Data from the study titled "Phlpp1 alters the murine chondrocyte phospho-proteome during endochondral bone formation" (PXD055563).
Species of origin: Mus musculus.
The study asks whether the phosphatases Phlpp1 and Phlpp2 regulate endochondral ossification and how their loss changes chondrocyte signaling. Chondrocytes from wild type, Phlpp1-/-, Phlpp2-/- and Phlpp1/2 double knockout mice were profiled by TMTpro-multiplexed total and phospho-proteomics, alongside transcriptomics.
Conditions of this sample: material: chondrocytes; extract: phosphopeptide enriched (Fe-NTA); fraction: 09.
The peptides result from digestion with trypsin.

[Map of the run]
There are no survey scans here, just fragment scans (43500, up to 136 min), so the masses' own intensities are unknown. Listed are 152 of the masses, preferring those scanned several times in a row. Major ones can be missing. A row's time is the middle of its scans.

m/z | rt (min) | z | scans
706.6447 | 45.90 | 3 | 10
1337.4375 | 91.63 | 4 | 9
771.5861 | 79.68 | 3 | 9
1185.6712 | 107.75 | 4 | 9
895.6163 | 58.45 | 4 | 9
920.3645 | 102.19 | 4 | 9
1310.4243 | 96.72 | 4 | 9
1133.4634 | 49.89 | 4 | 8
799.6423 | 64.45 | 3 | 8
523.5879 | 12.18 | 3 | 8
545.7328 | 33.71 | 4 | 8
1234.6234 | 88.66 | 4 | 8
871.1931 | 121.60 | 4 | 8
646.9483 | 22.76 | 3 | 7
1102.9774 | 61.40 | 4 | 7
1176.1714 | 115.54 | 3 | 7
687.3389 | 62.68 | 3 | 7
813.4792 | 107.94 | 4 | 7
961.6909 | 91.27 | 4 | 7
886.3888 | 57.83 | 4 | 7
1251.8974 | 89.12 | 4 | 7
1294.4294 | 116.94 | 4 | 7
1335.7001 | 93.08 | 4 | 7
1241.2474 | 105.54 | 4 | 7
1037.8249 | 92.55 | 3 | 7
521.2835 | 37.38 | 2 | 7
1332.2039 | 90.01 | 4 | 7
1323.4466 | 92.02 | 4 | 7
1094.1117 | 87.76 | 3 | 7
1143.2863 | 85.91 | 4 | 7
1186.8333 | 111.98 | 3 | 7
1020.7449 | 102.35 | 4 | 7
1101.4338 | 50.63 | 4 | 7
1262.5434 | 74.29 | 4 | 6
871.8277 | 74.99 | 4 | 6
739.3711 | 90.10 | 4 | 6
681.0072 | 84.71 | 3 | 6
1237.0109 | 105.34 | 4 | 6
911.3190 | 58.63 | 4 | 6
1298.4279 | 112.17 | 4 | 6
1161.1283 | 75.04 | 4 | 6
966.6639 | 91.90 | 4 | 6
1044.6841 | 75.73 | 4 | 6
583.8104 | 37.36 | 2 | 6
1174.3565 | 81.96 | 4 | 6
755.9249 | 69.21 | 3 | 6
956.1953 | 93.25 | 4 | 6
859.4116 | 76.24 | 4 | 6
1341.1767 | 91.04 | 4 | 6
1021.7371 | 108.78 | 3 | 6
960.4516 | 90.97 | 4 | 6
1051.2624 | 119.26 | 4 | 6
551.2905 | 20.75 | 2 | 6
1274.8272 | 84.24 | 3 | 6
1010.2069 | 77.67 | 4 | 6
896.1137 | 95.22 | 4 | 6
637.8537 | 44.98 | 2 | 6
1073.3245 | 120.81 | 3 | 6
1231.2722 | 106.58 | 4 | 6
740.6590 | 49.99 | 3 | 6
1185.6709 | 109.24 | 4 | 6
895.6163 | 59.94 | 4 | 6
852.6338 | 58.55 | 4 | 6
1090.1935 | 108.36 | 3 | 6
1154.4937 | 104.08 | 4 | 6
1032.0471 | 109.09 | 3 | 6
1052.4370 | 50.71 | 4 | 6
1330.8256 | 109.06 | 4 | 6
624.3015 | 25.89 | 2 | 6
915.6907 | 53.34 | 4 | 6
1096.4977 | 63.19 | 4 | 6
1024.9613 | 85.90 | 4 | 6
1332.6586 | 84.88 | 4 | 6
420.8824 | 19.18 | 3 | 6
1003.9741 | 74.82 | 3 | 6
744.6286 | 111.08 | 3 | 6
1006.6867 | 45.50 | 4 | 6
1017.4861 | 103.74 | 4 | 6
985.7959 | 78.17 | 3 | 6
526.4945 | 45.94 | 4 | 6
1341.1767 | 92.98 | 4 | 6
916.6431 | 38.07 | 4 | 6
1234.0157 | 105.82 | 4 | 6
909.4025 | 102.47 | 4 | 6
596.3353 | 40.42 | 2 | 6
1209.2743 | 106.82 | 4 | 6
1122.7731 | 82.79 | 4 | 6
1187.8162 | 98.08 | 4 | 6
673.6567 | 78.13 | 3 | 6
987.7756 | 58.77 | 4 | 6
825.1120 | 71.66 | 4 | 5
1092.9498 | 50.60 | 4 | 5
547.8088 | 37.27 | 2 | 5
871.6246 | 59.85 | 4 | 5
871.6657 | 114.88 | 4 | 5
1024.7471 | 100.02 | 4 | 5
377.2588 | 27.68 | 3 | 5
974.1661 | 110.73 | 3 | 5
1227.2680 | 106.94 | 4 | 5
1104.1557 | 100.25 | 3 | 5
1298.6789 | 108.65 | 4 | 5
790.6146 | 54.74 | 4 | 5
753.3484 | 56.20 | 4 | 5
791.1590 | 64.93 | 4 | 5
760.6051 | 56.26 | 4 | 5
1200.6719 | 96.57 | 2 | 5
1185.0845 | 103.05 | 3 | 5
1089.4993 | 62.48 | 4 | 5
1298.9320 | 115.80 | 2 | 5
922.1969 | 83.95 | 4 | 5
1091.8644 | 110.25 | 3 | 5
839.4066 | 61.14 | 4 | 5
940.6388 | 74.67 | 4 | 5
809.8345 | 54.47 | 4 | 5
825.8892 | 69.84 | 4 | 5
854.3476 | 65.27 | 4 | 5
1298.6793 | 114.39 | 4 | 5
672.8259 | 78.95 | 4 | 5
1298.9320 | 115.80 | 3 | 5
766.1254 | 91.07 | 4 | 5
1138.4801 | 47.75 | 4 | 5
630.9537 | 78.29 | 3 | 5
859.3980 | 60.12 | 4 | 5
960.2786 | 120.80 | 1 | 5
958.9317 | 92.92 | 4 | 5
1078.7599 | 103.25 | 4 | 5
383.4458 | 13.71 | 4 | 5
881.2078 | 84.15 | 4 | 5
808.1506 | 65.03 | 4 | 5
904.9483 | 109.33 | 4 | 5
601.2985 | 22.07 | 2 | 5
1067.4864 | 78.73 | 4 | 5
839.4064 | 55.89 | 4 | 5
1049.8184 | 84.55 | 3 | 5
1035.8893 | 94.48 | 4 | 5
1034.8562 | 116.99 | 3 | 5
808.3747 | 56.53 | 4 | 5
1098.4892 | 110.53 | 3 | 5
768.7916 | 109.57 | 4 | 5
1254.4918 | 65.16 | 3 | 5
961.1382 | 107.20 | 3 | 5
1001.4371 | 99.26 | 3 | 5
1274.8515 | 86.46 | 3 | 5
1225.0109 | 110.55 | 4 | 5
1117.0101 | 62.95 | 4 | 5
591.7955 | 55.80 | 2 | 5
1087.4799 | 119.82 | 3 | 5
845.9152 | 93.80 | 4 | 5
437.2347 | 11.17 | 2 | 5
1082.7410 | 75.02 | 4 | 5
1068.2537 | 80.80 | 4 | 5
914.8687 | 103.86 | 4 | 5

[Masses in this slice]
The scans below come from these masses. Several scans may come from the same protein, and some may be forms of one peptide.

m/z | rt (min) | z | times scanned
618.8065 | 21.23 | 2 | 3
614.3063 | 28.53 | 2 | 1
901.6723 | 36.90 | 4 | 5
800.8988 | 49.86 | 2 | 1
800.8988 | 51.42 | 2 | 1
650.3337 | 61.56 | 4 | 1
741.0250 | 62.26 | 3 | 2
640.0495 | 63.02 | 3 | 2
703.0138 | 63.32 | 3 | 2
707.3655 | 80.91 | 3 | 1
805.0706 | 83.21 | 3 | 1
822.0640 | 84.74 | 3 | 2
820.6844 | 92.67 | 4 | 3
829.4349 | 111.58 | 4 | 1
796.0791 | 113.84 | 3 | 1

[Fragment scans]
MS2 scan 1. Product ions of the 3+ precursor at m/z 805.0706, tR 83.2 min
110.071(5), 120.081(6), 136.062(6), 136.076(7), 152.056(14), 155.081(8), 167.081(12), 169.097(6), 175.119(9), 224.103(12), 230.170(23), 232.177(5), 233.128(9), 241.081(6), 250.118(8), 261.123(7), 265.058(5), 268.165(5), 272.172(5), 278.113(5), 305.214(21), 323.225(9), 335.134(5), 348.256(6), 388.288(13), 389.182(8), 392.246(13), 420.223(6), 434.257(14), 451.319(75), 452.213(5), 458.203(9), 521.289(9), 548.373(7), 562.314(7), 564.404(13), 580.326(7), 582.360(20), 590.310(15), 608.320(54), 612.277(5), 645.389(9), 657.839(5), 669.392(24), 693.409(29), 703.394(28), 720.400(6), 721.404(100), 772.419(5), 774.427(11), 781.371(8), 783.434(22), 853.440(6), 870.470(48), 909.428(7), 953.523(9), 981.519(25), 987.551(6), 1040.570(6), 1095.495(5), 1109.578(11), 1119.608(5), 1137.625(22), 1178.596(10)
Fragment annotation: imm(Y) (136.08); int(PG) (155.08); int(PY-CO) (233.13); int(PY) (261.12); int(S[+79.9663]P) (265.06); int(PGL) (268.17); cleaved tag (305.21); int(PYQ) (389.18); b1 (434.26); y1 (451.32); b2 (521.29); a3 (580.33); y2 (582.36); b3-H2O (590.31); b3 (608.32); y3 (669.39); a4 (693.41); b4-H2O (703.39); b4 (721.40); y4 (783.43); y5-NH3 (853.44); y5 (870.47); a6 (953.52); b6 (981.52); y7 (1040.57); b7 (1109.58); y8-H2O (1119.61); y8 (1137.63); b8-H3PO4 (1178.60)
First choice: [+304.2071]-ESSLPYQS[+79.9663]PGLSNSMK[+304.2071] (high)
Source protein: Histone-lysine N-methyltransferase, H3 lysine-79 specific (Dot1l, H9LAN6)

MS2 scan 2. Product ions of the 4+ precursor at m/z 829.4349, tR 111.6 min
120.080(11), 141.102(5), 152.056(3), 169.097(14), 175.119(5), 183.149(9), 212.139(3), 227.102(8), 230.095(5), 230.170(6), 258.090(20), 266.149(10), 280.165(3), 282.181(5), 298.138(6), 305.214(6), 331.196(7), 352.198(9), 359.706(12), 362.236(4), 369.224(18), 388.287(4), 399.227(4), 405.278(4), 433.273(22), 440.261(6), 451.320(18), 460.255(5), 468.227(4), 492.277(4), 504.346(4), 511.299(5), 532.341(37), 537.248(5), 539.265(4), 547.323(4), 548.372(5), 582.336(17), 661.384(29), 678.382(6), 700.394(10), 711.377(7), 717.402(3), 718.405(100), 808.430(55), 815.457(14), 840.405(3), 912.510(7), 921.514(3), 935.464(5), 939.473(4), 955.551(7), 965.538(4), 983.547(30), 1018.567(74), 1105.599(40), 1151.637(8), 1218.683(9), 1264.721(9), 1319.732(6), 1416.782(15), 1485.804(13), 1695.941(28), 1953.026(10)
Fragment annotation: int(PA-CO) (141.10); int(PA) (169.10); y1 (175.12); int(PE) (227.10); int(PC[+57.0215]-CO) (230.10); int(PC[+57.0215]) (258.09); int(PPA) (266.15); int(PAL) (282.18); int(PEA) (298.14); cleaved tag (305.21); y3-NH3 (352.20); b1 (362.24); y3 (369.22); int(PTLS) (399.23); a2 (405.28); b2 (433.27); y4 (440.26); int(LPC[+57.0215]P) (468.23); a3 (504.35); y5 (511.30); b3 (532.34); int(PALPC[+57.0215]) (539.27); int(PPAPAL) (547.32); y6 (582.34); b4 (661.38); b5-H2O (700.39); y7 (711.38); b5 (718.41); y8 (808.43); b6 (815.46); b7 (912.51); y9 (921.51); a8 (955.55); b8-H2O (965.54); b8 (983.55); y10 (1018.57); y11 (1105.60); b10 (1151.64); y12 (1218.68); b11 (1264.72); y13 (1319.73); y14 (1416.78); y15-H3PO4 (1485.80); y17-H3PO4 (1695.94); y19-H3PO4 (1953.03)
First choice: [+304.2071]-GAVEGPPAPALPC[+57.0215]PIS[+79.9663]PTLSPLPEAAAPPR (high)
Source protein: Unconventional myosin-IXb (Myo9b, Q9QY06)

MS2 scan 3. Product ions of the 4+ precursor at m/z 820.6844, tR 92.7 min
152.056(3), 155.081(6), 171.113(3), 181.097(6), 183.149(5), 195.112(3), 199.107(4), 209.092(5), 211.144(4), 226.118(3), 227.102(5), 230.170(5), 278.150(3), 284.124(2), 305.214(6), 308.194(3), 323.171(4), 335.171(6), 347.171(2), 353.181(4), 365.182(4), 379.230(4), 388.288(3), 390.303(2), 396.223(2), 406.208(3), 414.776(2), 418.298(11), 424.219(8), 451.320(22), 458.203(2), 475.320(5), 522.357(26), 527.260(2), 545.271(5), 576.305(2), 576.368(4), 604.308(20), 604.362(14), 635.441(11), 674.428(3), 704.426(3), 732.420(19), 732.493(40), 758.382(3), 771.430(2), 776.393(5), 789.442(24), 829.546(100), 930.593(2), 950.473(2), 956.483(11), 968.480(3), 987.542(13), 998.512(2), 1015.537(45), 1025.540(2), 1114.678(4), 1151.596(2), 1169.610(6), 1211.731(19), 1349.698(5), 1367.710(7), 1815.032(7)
Fragment annotation: int(GP) (155.08); int(PT-CO) (171.11); int(PT-H2O) (181.10); int(PL-CO) (183.15); int(PP) (195.11); int(PT) (199.11); int(PE-H2O) (209.09); int(PL) (211.14); int(PQ) (226.12); int(PE) (227.10); int(GPE) (284.12); cleaved tag (305.21); int(PPQ) (323.17); int(PGPT) (353.18); a1 (390.30); b1 (418.30); int(TPPQ) (424.22); y1 (451.32); b2 (475.32); y2 (522.36); a3 (576.37); b3 (604.36); y3 (635.44); a4 (704.43); b4 (732.42); y4 (732.49); b5-H2O (771.43); b5 (789.44); y5 (829.55); y6 (930.59); a7 (987.54); b7-NH3 (998.51); b7 (1015.54); y8 (1114.68); b9-H2O (1151.60); b9 (1169.61); y9 (1211.73); b11-H2O (1349.70); b11 (1367.71); y15-H3PO4 (1815.03)
First choice: [+304.2071]-LGEQGPEPGPTPPQT[+79.9663]PTPPSTPPLAK[+304.2071] (low) or [+304.2071]-LGEQGPEPGPTPPQTPT[+79.9663]PPSTPPLAK[+304.2071] (low)
Source protein: Rho GTPase-activating protein 17 (Arhgap17, Q3UIA2)

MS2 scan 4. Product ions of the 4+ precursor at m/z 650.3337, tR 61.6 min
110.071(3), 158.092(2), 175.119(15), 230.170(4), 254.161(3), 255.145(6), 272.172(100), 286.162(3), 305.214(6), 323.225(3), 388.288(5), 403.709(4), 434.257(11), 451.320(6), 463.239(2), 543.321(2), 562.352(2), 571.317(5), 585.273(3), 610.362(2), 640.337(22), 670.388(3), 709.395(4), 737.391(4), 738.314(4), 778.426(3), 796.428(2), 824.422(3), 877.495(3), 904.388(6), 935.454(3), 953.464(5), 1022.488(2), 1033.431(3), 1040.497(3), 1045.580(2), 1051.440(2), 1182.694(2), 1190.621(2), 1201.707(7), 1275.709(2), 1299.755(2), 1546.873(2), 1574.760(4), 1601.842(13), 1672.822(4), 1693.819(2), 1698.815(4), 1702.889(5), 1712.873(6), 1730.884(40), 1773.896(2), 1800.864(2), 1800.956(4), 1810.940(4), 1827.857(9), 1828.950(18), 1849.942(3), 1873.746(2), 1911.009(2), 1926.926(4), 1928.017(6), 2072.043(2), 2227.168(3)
Fragment annotation: imm(H) (110.07); y1-NH3 (158.09); y1 (175.12); y2-H2O (254.16); y2-NH3 (255.15); y2 (272.17); b2++ (286.16); cleaved tag (305.21); b1 (434.26); a2 (543.32); int(EK[+304.2071]) (562.35); b2 (571.32); b8-H3PO4++ (585.27); b3-H3PO4 (640.34); y6 (670.39); b4-H3PO4 (737.39); b3 (738.31); int(ESEK[+304.2071]) (778.43); b5-H3PO4 (824.42); b5-H2O (904.39); b6-H3PO4 (953.46); b6-H2O (1033.43); b7-H3PO4 (1040.50); b6 (1051.44); y11 (1546.87); b9-H3PO4 (1601.84); b10-H3PO4 (1730.88)
First choice: [+304.2071]-EHS[+79.9663]PSESEK[+304.2071]EVVIADPR selected as M+1 (high)
Source protein: Transcriptional repressor NF-X1 (Nfx1, B1AY10)

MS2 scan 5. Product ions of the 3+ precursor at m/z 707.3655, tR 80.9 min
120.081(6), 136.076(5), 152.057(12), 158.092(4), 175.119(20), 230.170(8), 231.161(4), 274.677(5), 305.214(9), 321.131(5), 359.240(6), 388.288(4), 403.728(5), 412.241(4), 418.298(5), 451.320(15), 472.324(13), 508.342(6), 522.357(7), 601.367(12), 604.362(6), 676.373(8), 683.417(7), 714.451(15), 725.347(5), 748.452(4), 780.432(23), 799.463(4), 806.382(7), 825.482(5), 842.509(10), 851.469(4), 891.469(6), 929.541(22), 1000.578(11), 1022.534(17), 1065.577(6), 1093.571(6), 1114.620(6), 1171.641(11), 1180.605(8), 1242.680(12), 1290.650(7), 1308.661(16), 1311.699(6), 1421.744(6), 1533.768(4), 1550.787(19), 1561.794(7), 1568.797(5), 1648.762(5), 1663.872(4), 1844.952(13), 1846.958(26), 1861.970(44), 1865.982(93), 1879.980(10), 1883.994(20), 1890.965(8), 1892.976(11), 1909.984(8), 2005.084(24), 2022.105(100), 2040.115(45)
Fragment annotation: imm(Y) (136.08); y1-NH3 (158.09); y1 (175.12); b1++ (231.16); b2++ (274.68); cleaved tag (305.21); y3 (359.24); y4 (472.32); y5 (601.37); a3 (683.42); y6 (714.45); b4-H3PO4 (780.43); y7-NH3 (825.48); y7 (842.51); b5-H3PO4 (851.47); y8 (929.54); y9 (1000.58); b7-H3PO4 (1022.53); b8-H3PO4 (1093.57); y10 (1114.62); y11 (1171.64); b9-H3PO4 (1180.61); y12 (1242.68); b10-H3PO4 (1308.66); y13-H3PO4 (1311.70); b11-H3PO4 (1421.74); b12-H3PO4 (1550.79); y15-H3PO4 (1561.79); b12 (1648.76); b13-H3PO4 (1663.87)
First choice: [+304.2071]-RSYS[+79.9663]AGNASQLELLAR (high)
Source protein: KN motif and ankyrin repeat domains 1 (Kank1, E9Q238)

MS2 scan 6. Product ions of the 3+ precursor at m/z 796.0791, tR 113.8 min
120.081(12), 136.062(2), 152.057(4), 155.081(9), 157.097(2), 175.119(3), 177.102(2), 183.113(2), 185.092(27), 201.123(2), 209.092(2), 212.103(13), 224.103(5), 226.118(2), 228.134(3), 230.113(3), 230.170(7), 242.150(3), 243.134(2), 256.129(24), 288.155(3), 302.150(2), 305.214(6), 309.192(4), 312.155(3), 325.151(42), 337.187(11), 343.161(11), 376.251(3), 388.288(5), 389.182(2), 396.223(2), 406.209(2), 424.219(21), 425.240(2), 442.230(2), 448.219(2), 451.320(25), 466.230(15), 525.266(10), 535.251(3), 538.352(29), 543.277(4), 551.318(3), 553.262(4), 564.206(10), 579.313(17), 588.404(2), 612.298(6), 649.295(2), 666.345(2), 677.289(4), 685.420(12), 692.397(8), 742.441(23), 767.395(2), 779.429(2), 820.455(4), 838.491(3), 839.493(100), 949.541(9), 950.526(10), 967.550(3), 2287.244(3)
Fragment annotation: imm(F) (120.08); int(PG) (155.08); a2 (157.10); int(VT-H2O) (183.11); b2 (185.09); int(VT) (201.12); int(AAS-H2O) (212.10); int(QP) (226.12); a3 (228.13); int(AAS) (230.11); int(LQ) (242.15); int(LE) (243.13); b3 (256.13); int(SVT) (288.16); int(PGF) (302.15); cleaved tag (305.21); b4-H2O (325.15); b4 (343.16); int(PGFS) (389.18); int(LQPG) (396.22); b5-H2O (424.22); b5 (442.23); y1 (451.32); b6-H2O (525.27); y2 (538.35); b6 (543.28); b7-H3PO4 (612.30); y3 (685.42); y4 (742.44); y5 (839.49); y6-H2O (949.54); y6-NH3 (950.53); y6 (967.55)
First choice: [+42.0106]-AAASVTS[+79.9663]PGSLELLQPGFSK[+304.2071] (medium) or [+42.0106]-AAASVTSPGS[+79.9663]LELLQPGFSK[+304.2071] (very low)
Source protein: TNF receptor-associated factor 2 (Traf2, P39429)

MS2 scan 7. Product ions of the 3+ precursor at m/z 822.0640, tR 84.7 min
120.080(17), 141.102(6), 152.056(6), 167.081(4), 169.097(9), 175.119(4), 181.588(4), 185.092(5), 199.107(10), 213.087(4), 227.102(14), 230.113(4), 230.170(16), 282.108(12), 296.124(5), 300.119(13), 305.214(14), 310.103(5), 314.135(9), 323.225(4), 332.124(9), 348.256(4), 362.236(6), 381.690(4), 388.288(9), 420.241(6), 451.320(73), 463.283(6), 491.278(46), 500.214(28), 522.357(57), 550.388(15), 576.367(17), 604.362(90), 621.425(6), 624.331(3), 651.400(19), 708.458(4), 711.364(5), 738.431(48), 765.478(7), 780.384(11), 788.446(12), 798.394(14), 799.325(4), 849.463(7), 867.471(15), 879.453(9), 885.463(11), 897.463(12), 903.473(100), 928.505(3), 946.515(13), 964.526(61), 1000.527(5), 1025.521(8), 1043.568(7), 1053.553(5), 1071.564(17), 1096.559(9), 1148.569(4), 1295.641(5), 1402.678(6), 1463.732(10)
Fragment annotation: imm(F) (120.08); int(PA-CO) (141.10); int(PS-H2O) (167.08); int(PA) (169.10); int(PS) (185.09); int(PE-CO) (199.11); int(DP) (213.09); int(PE) (227.10); int(PSD-H2O) (282.11); int(PES-H2O) (296.12); int(PSD) (300.12); cleaved tag (305.21); int(PES) (314.14); b1 (362.24); y1 (451.32); a2 (463.28); b2 (491.28); y2 (522.36); a3 (576.37); b3 (604.36); y3 (651.40); y4 (738.43); b5 (788.45); y5-H2O (849.46); y5 (867.47); b6-H2O (885.46); b6 (903.47); y6-H2O (946.52); y6 (964.53); b7 (1000.53); a8 (1043.57); b8-H2O (1053.55); b8 (1071.56); y8-H3PO4 (1148.57); y9-H3PO4 (1295.64); b11-H3PO4 (1402.68); y11-H3PO4 (1463.73)
First choice: [+304.2071]-GELPSDPAFS[+79.9663]DPESEAK[+304.2071] (high)
Source protein: Histone-lysine N-methyltransferase, H3 lysine-79 specific (Dot1l, H9LAN6)

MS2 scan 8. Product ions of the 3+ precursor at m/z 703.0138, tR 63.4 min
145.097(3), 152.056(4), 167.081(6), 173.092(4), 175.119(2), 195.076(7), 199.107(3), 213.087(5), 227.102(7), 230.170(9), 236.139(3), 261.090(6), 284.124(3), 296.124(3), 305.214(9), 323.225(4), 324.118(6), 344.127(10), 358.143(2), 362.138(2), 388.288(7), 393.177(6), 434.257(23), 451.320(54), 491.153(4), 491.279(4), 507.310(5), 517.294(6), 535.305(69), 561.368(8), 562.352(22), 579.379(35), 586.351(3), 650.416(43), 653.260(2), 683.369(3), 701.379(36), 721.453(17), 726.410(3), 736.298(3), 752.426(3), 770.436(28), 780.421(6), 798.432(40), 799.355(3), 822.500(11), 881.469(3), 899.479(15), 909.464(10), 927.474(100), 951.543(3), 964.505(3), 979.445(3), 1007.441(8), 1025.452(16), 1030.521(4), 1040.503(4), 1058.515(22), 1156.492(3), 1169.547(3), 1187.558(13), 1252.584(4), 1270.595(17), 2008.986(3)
Fragment annotation: int(TA-CO) (145.10); int(TA) (173.09); int(TP) (199.11); int(PE) (227.10); int(EM) (261.09); cleaved tag (305.21); int(MET-H2O) (344.13); int(PEM) (358.14); int(MET) (362.14); b1 (434.26); y1 (451.32); int(PS[+79.9663]PE) (491.15); a2 (507.31); b2-H2O (517.29); b2 (535.31); y2-H2O (561.37); y2-NH3 (562.35); y2 (579.38); y3 (650.42); b4-H3PO4 (701.38); y4 (721.45); b5-H3PO4 (798.43); b4 (799.36); y5 (822.50); b6-H3PO4 (927.47); y6 (951.54); b6-H2O (1007.44); b6 (1025.45); b7-H3PO4 (1058.52); b7 (1156.49); b8-H3PO4 (1187.56)
First choice: [+304.2071]-ETPS[+79.9663]PEMETAAQK[+304.2071] (high)
Source protein: Unconventional myosin-IXb (Myo9b, Q9QY06)

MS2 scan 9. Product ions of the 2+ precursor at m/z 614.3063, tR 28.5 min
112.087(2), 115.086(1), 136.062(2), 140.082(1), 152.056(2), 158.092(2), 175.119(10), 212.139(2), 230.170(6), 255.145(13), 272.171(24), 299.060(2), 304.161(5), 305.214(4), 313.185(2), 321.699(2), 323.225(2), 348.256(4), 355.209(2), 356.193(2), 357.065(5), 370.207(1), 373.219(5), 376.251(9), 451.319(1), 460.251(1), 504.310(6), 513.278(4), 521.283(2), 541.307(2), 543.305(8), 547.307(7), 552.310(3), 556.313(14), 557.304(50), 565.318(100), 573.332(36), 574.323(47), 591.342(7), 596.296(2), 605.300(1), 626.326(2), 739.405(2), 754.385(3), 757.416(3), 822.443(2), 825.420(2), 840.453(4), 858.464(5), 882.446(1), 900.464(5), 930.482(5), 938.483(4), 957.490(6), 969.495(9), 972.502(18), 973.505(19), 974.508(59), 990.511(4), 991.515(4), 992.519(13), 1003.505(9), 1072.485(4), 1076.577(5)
Fragment annotation: imm(R-NH3) (112.09); y1-NH3 (158.09); y1 (175.12); y2-NH3 (255.15); y2 (272.17); cleaved tag (305.21); a1 (348.26); y3-H2O (355.21); y3-NH3 (356.19); y3 (373.22); b1 (376.25); y4 (460.25); b2 (504.31); y5 (557.30); prec-H3PO4++ (565.32); b3-H3PO4 (573.33); prec-H2O++ (605.30); y6-H3PO4 (626.33); y7-H3PO4 (754.39); b5-H3PO4 (757.42); b6-H3PO4 (858.46)
First choice: [+304.2071]-AQS[+79.9663]PSTPR (high)
Source protein: KN motif and ankyrin repeat domains 1 (Kank1, E9Q238)

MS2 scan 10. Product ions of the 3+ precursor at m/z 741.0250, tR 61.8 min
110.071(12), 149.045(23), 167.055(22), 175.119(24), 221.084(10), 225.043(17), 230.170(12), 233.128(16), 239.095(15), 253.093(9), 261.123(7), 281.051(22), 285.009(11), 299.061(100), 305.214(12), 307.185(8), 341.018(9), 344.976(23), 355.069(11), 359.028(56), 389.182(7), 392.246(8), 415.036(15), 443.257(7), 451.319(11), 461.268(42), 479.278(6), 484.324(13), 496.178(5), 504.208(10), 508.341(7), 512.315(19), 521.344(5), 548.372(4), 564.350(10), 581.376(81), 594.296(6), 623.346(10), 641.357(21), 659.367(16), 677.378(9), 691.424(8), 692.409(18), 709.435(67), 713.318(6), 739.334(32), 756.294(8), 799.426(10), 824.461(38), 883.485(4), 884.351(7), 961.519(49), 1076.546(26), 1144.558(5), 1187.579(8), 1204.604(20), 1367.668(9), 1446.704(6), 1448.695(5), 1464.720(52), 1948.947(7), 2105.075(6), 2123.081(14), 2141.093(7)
Fragment annotation: imm(H) (110.07); y1 (175.12); int(PY-CO) (233.13); int(DH) (253.09); int(PY) (261.12); cleaved tag (305.21); int(PYQ) (389.18); b1 (392.25); b2-H3PO4 (461.27); y4 (484.32); int(QDHD) (496.18); int(PYQD) (504.21); y5-NH3 (564.35); y5 (581.38); y10-NH3++ (594.30); b4-H3PO4 (659.37); y6-NH3 (692.41); y6 (709.44); b4-H2O (739.33); int(PYQDHD) (756.29); y7 (824.46); y8 (961.52); y9 (1076.55); y10-NH3 (1187.58); y10 (1204.60); y11 (1367.67); y12-H2O (1446.70); y12 (1464.72)
First choice: [+304.2071]-SS[+79.9663]PTPYQDHDQPPVLR (low) or [+304.2071]-SSPT[+79.9663]PYQDHDQPPVLR (very low)
Source protein: Histone-lysine N-methyltransferase, H3 lysine-79 specific (Dot1l, H9LAN6)

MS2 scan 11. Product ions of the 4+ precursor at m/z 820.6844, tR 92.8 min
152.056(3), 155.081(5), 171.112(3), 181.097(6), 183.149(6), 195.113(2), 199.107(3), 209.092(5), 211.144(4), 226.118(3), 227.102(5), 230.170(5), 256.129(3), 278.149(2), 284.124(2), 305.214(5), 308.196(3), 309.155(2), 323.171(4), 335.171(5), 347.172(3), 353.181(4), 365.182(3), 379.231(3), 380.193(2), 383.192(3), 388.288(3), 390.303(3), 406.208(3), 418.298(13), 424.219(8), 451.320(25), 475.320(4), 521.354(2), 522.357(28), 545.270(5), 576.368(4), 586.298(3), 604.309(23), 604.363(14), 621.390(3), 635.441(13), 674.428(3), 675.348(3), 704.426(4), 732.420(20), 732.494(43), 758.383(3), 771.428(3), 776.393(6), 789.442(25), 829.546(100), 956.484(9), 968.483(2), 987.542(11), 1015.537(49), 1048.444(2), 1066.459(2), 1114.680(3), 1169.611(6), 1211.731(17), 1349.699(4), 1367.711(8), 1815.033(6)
Fragment annotation: int(GP) (155.08); int(PT-CO) (171.11); int(PT-H2O) (181.10); int(PL-CO) (183.15); int(PP) (195.11); int(PT) (199.11); int(PE-H2O) (209.09); int(PL) (211.14); int(PQ) (226.12); int(PE) (227.10); int(GPT) (256.13); int(GPE) (284.12); cleaved tag (305.21); int(PPL) (308.20); int(PPQ) (323.17); int(PGPT) (353.18); int(PPLA) (379.23); int(TPPS) (383.19); a1 (390.30); b1 (418.30); int(TPPQ) (424.22); y1 (451.32); b2 (475.32); y2 (522.36); a3 (576.37); b3 (604.36); y3 (635.44); a4 (704.43); b4 (732.42); y4 (732.49); b5-H2O (771.43); b5 (789.44); y5 (829.55); a7 (987.54); b7 (1015.54); y8 (1114.68); b9 (1169.61); y9 (1211.73); b11-H2O (1349.70); b11 (1367.71); y15-H3PO4 (1815.03)
First choice: [+304.2071]-LGEQGPEPGPTPPQT[+79.9663]PTPPSTPPLAK[+304.2071] (low) or [+304.2071]-LGEQGPEPGPTPPQTPT[+79.9663]PPSTPPLAK[+304.2071] (low)
Source protein: Rho GTPase-activating protein 17 (Arhgap17, Q3UIA2)

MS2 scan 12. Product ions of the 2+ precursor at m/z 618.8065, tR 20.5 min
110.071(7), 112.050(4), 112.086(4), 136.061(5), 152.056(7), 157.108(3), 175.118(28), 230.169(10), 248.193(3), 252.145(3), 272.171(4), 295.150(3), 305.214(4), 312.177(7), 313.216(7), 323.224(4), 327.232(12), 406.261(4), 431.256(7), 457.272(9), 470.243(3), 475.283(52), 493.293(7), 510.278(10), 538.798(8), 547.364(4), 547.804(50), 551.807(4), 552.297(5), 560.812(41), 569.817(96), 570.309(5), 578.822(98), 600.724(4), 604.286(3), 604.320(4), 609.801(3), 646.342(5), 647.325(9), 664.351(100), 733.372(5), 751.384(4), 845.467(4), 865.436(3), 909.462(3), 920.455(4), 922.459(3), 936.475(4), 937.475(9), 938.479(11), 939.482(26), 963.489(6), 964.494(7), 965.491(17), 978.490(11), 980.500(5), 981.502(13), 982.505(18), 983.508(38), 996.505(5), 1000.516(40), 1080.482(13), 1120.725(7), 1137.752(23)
Fragment annotation: imm(H) (110.07); imm(R-NH3) (112.09); y1-H2O (157.11); y1 (175.12); y2-NH3 (295.15); cleaved tag (305.21); y2 (312.18); b1 (406.26); b2-H3PO4 (475.28); y4 (510.28); prec-H3PO4++ (569.82); prec-H2O++ (609.80); y6-H2O (646.34); y6-NH3 (647.33); y6 (664.35); y7-H3PO4 (733.37)
First choice: [+304.2071]-TS[+79.9663]PGPTHR (high)
Source protein: KN motif and ankyrin repeat domains 1 (Kank1, E9Q238)

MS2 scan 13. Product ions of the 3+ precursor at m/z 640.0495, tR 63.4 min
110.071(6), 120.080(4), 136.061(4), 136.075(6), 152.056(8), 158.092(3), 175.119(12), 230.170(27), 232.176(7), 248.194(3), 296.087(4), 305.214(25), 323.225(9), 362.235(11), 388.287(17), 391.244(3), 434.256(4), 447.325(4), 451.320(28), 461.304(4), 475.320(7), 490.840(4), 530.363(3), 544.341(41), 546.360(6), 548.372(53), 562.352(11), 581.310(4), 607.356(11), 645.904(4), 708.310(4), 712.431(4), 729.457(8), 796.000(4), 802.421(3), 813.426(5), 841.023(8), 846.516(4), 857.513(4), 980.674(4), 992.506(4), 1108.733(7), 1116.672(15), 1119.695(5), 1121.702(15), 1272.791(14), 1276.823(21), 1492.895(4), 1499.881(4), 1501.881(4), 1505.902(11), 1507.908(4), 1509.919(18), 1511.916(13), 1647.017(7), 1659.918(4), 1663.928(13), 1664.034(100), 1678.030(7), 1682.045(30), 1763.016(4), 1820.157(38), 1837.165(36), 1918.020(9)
Fragment annotation: cleaved tag (305.21); b1 (362.24); a2 (447.33); y1 (451.32); b2 (475.32); y3++ (490.84); y2-H2O (530.36); b3-H3PO4 (544.34); y4-NH3++ (546.36); y2 (548.37); b5-H3PO4 (712.43); int(PAQK[+304.2071]) (729.46); y3 (980.67); y4 (1108.73); b7-H3PO4 (1272.79); y6 (1276.82)
First choice: [+304.2071]-GLS[+79.9663]PAQK[+304.2071]PK[+304.2071] (high)
Source protein: Zinc finger protein 638 (Znf638, Q61464)

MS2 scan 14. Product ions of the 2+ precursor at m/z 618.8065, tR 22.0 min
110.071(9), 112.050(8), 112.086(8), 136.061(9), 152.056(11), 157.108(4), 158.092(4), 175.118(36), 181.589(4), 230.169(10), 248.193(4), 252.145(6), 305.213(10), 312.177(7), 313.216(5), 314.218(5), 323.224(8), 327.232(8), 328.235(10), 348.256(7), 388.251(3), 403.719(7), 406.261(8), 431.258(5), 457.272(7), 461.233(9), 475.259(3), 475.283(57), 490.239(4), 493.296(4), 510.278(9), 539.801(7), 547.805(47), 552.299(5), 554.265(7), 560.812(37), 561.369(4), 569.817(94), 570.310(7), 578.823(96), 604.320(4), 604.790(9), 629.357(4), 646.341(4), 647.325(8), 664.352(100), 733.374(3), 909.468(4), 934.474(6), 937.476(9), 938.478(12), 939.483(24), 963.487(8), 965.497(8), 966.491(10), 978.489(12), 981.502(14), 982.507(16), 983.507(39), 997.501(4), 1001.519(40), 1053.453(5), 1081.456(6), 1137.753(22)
The same precursor as scan 12. Recurring here: that scan's b1, y1, y2, y4 and y6.
Fragment annotation: imm(H) (110.07); imm(R-NH3) (112.09); y1-H2O (157.11); y1-NH3 (158.09); y1 (175.12); cleaved tag (305.21); y2 (312.18); b1 (406.26); b2-H3PO4 (475.28); int(PGPTH) (490.24); y4 (510.28); prec-H3PO4++ (569.82); b4-H3PO4 (629.36); y6-H2O (646.34); y6-NH3 (647.33); y6 (664.35); y7-H3PO4 (733.37)
First choice: [+304.2071]-TS[+79.9663]PGPTHR (high)
Source protein: KN motif and ankyrin repeat domains 1 (Kank1, E9Q238)

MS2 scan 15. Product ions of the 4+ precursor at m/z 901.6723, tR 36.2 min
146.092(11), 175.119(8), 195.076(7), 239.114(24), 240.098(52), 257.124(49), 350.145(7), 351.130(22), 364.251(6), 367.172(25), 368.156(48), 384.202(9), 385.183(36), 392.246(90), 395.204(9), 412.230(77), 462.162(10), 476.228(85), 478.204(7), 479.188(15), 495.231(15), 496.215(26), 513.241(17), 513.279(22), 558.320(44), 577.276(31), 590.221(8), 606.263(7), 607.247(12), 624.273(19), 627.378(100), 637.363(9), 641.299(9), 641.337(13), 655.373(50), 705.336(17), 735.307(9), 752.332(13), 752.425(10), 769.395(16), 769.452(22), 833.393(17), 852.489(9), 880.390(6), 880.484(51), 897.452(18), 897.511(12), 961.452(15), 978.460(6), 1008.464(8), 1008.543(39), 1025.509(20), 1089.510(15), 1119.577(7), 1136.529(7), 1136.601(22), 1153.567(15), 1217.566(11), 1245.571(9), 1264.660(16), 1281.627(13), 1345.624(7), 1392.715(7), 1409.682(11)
Fragment annotation: y1 (175.12); a1 (364.25); int(QQQ) (385.18); b1 (392.25); y4-CH4SO (412.23); y4 (476.23); int(QQQQ) (513.24); y5-CH4SO (513.28); b3-H3PO4 (558.32); y5 (577.28); y6-CH4SO (641.34); b4-H3PO4 (655.37); y6 (705.34); b5-H3PO4 (752.43); y7-CH4SO (769.40); y7 (833.39); b6-H3PO4 (880.48); y8-CH4SO (897.45); y8 (961.45); b6 (978.46); b7-H3PO4 (1008.54); y9-CH4SO (1025.51); y9 (1089.51); b8-H3PO4 (1136.60); y10-CH4SO (1153.57); y10 (1217.57); b9-H3PO4 (1264.66); y11-CH4SO (1281.63); y11 (1345.62); b10-H3PO4 (1392.72); y12-CH4SO (1409.68)
First choice: [+304.2071]-SPS[+79.9663]PPQQQQQQQQQQQQQQQQQTPGM[+15.9949]R (high)
Source protein: Rho GTPase-activating protein 17 (Arhgap17, Q3UIA2)

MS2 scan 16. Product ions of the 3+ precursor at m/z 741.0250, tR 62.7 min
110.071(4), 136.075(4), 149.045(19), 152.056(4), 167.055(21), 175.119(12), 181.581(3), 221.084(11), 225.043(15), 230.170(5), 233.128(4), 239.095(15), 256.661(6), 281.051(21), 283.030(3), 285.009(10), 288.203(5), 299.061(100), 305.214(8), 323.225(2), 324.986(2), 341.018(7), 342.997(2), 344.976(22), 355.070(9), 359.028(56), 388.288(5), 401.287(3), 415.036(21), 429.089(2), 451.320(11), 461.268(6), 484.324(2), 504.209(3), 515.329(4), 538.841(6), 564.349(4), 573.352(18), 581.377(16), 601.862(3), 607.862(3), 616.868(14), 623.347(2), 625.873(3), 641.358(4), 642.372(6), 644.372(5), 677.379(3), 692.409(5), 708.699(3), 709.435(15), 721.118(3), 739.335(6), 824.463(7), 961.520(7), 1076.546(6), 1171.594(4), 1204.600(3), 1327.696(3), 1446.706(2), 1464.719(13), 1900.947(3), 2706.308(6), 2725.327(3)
Fragment annotation: imm(H) (110.07); imm(Y) (136.08); y1 (175.12); y2 (288.20); cleaved tag (305.21); b2-H3PO4 (461.27); y4 (484.32); y5-NH3 (564.35); y5 (581.38); y6-NH3 (692.41); y6 (709.44); b4-H2O (739.34); y7 (824.46); y8 (961.52); y9 (1076.55); y10 (1204.60); y12-H2O (1446.71); y12 (1464.72)
First choice: [+304.2071]-SS[+79.9663]PTPYQDHDQPPVLR (medium) or [+304.2071]-S[+79.9663]SPTPYQDHDQPPVLR (very low)
Source protein: Histone-lysine N-methyltransferase, H3 lysine-79 specific (Dot1l, H9LAN6)

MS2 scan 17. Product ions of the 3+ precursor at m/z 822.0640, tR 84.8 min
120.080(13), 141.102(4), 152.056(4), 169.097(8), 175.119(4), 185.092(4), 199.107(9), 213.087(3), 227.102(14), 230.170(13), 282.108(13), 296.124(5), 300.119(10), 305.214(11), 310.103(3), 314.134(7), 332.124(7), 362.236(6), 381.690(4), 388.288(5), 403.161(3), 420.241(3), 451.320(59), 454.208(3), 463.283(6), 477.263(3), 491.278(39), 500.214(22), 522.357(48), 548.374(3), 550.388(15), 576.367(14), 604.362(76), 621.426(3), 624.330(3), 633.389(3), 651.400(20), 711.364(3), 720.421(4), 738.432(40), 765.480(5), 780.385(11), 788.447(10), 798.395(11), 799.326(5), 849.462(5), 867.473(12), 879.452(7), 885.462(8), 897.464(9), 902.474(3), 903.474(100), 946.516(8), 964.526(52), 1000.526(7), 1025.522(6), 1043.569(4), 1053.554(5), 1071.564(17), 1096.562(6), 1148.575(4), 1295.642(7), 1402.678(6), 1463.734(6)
Same precursor as scan 7 and at about the same time. Recurring here: that scan's b7, b8, y1, y2, y3, y4, y5 and y6.
Fragment annotation: imm(F) (120.08); int(PA-CO) (141.10); int(PA) (169.10); int(PS) (185.09); int(PE-CO) (199.11); int(DP) (213.09); int(PE) (227.10); int(PSD-H2O) (282.11); int(PES-H2O) (296.12); int(PSD) (300.12); cleaved tag (305.21); int(PES) (314.13); b1 (362.24); y1 (451.32); a2 (463.28); b2 (491.28); y2 (522.36); a3 (576.37); b3 (604.36); y3-H2O (633.39); y3 (651.40); y4-H2O (720.42); y4 (738.43); b5 (788.45); y5-H2O (849.46); y5 (867.47); b6-H2O (885.46); b6 (903.47); y6-H2O (946.52); y6 (964.53); b7 (1000.53); a8 (1043.57); b8-H2O (1053.55); b8 (1071.56); y8-H3PO4 (1148.58); y9-H3PO4 (1295.64); b11-H3PO4 (1402.68); y11-H3PO4 (1463.73)
First choice: [+304.2071]-GELPSDPAFS[+79.9663]DPESEAK[+304.2071] (high)
Source protein: Histone-lysine N-methyltransferase, H3 lysine-79 specific (Dot1l, H9LAN6)

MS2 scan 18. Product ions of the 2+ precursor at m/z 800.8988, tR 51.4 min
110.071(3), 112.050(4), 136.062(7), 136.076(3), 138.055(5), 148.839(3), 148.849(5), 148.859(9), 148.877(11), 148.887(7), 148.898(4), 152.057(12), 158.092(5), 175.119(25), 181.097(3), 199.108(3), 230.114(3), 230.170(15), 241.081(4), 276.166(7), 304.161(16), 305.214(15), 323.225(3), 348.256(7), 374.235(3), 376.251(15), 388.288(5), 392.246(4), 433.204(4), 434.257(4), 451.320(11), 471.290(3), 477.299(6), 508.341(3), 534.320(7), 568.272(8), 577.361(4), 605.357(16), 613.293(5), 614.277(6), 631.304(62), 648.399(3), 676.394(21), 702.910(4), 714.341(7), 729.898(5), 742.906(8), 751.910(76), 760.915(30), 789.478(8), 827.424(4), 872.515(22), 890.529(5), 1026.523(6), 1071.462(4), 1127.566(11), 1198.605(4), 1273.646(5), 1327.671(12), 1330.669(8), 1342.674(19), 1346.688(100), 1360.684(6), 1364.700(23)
Fragment annotation: y1-NH3 (158.09); y1 (175.12); int(PT-H2O) (181.10); int(PT) (199.11); int(TGA) (230.11); y2 (304.16); cleaved tag (305.21); a1 (348.26); b1 (376.25); y3 (433.20); b2 (477.30); b3 (534.32); a4 (577.36); b4 (605.36); y5-H2O (613.29); y5-NH3 (614.28); y5 (631.30); a5 (648.40); b5 (676.39); y6-H3PO4 (714.34); prec-H3PO4++ (751.91); b6 (789.48); y7-H3PO4 (827.42); b7-H3PO4 (872.52); y10-H3PO4 (1026.52); y11-H3PO4 (1127.57)
First choice: [+304.2071]-ATGAALT[+79.9663]PTEER (high)
Source protein: Unconventional myosin-IXb (Myo9b, Q9QY06)

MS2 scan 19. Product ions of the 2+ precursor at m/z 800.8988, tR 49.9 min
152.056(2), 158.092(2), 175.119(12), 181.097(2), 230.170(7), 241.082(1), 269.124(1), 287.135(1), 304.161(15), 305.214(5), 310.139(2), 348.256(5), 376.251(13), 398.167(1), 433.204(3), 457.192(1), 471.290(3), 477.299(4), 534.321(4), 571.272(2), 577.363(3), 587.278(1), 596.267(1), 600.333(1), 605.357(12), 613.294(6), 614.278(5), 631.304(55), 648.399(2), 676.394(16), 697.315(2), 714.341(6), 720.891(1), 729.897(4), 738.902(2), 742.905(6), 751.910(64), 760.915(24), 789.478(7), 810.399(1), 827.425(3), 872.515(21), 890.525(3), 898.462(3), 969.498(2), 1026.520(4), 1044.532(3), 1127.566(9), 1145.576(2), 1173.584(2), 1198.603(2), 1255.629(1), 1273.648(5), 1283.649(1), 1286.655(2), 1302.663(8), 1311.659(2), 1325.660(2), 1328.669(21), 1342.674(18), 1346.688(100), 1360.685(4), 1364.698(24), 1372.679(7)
Same precursor as scan 18, but 2 min earlier. The peaks in common include scan 18's b3, b4, b5, b6, y1, y2, y3 and y5.
Fragment annotation: y1-NH3 (158.09); y1 (175.12); y2-NH3 (287.14); y2 (304.16); cleaved tag (305.21); a1 (348.26); b1 (376.25); y3 (433.20); int(PTEE) (457.19); b2 (477.30); b3 (534.32); a4 (577.36); b4 (605.36); y5-H2O (613.29); y5-NH3 (614.28); y5 (631.30); a5 (648.40); b5 (676.39); y6-H3PO4 (714.34); prec-H3PO4++ (751.91); b6 (789.48); y7-H3PO4 (827.43); b7-H3PO4 (872.52); y8-H3PO4 (898.46); y9-H3PO4 (969.50); y10-H3PO4 (1026.52); y11-H3PO4 (1127.57)
First choice: [+304.2071]-ATGAALT[+79.9663]PTEER (high)
Source protein: Unconventional myosin-IXb (Myo9b, Q9QY06)

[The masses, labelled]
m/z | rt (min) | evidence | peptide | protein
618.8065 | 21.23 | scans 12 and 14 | [+304.2071]-TS[+79.9663]PGPTHR | Kank1
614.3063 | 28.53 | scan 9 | [+304.2071]-AQS[+79.9663]PSTPR | Kank1
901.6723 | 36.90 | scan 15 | [+304.2071]-SPS[+79.9663]PPQQQQQQQQQQQQQQQQQTPGM[+15.9949]R | Arhgap17
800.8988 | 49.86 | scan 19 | [+304.2071]-ATGAALT[+79.9663]PTEER | Myo9b
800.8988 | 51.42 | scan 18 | [+304.2071]-ATGAALT[+79.9663]PTEER | Myo9b
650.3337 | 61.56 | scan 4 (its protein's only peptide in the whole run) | [+304.2071]-EHS[+79.9663]PSESEK[+304.2071]EVVIADPR selected as M+1 | Nfx1 (rests on one peptide)
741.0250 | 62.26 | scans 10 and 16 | [+304.2071]-SS[+79.9663]PTPYQDHDQPPVLR (site uncertain) | Dot1l
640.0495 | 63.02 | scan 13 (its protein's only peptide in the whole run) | [+304.2071]-GLS[+79.9663]PAQK[+304.2071]PK[+304.2071] | Znf638 (rests on one peptide)
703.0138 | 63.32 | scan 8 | [+304.2071]-ETPS[+79.9663]PEMETAAQK[+304.2071] | Myo9b
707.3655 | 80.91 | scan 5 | [+304.2071]-RSYS[+79.9663]AGNASQLELLAR | Kank1
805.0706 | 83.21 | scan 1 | [+304.2071]-ESSLPYQS[+79.9663]PGLSNSMK[+304.2071] | Dot1l
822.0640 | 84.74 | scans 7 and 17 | [+304.2071]-GELPSDPAFS[+79.9663]DPESEAK[+304.2071] | Dot1l
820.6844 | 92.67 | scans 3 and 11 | [+304.2071]-LGEQGPEPGPTPPQT[+79.9663]PTPPSTPPLAK[+304.2071] (site uncertain) | Arhgap17
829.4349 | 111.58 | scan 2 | [+304.2071]-GAVEGPPAPALPC[+57.0215]PIS[+79.9663]PTLSPLPEAAAPPR | Myo9b
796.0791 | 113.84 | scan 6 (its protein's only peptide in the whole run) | [+42.0106]-AAASVTS[+79.9663]PGSLELLQPGFSK[+304.2071] (site uncertain) | Traf2 (rests on one peptide)

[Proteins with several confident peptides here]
- Scans 1, 7, 10, 16 and 17: 3 peptides of Histone-lysine N-methyltransferase, H3 lysine-79 specific (Dot1l, H9LAN6). These scans cover residues 807-822, 1028-1044 and 1153-1168 of its 1736 residues.
- Scans 2, 8, 18 and 19: 3 peptides of Unconventional myosin-IXb (Myo9b, Q9QY06). These scans cover residues 1110-1122, 1311-1322 and 1973-2002 of its 2114 residues.
- Scans 3, 11 and 15: 2 peptides of Rho GTPase-activating protein 17 (Arhgap17, Q3UIA2). These scans cover residues 669-695 and 720-745 of its 846 residues.
- Scans 5, 9, 12 and 14: 3 peptides of KN motif and ankyrin repeat domains 1 (Kank1, E9Q238). These scans cover residues 322-337, 1337-1344 and 1349-1356 of its 1360 residues.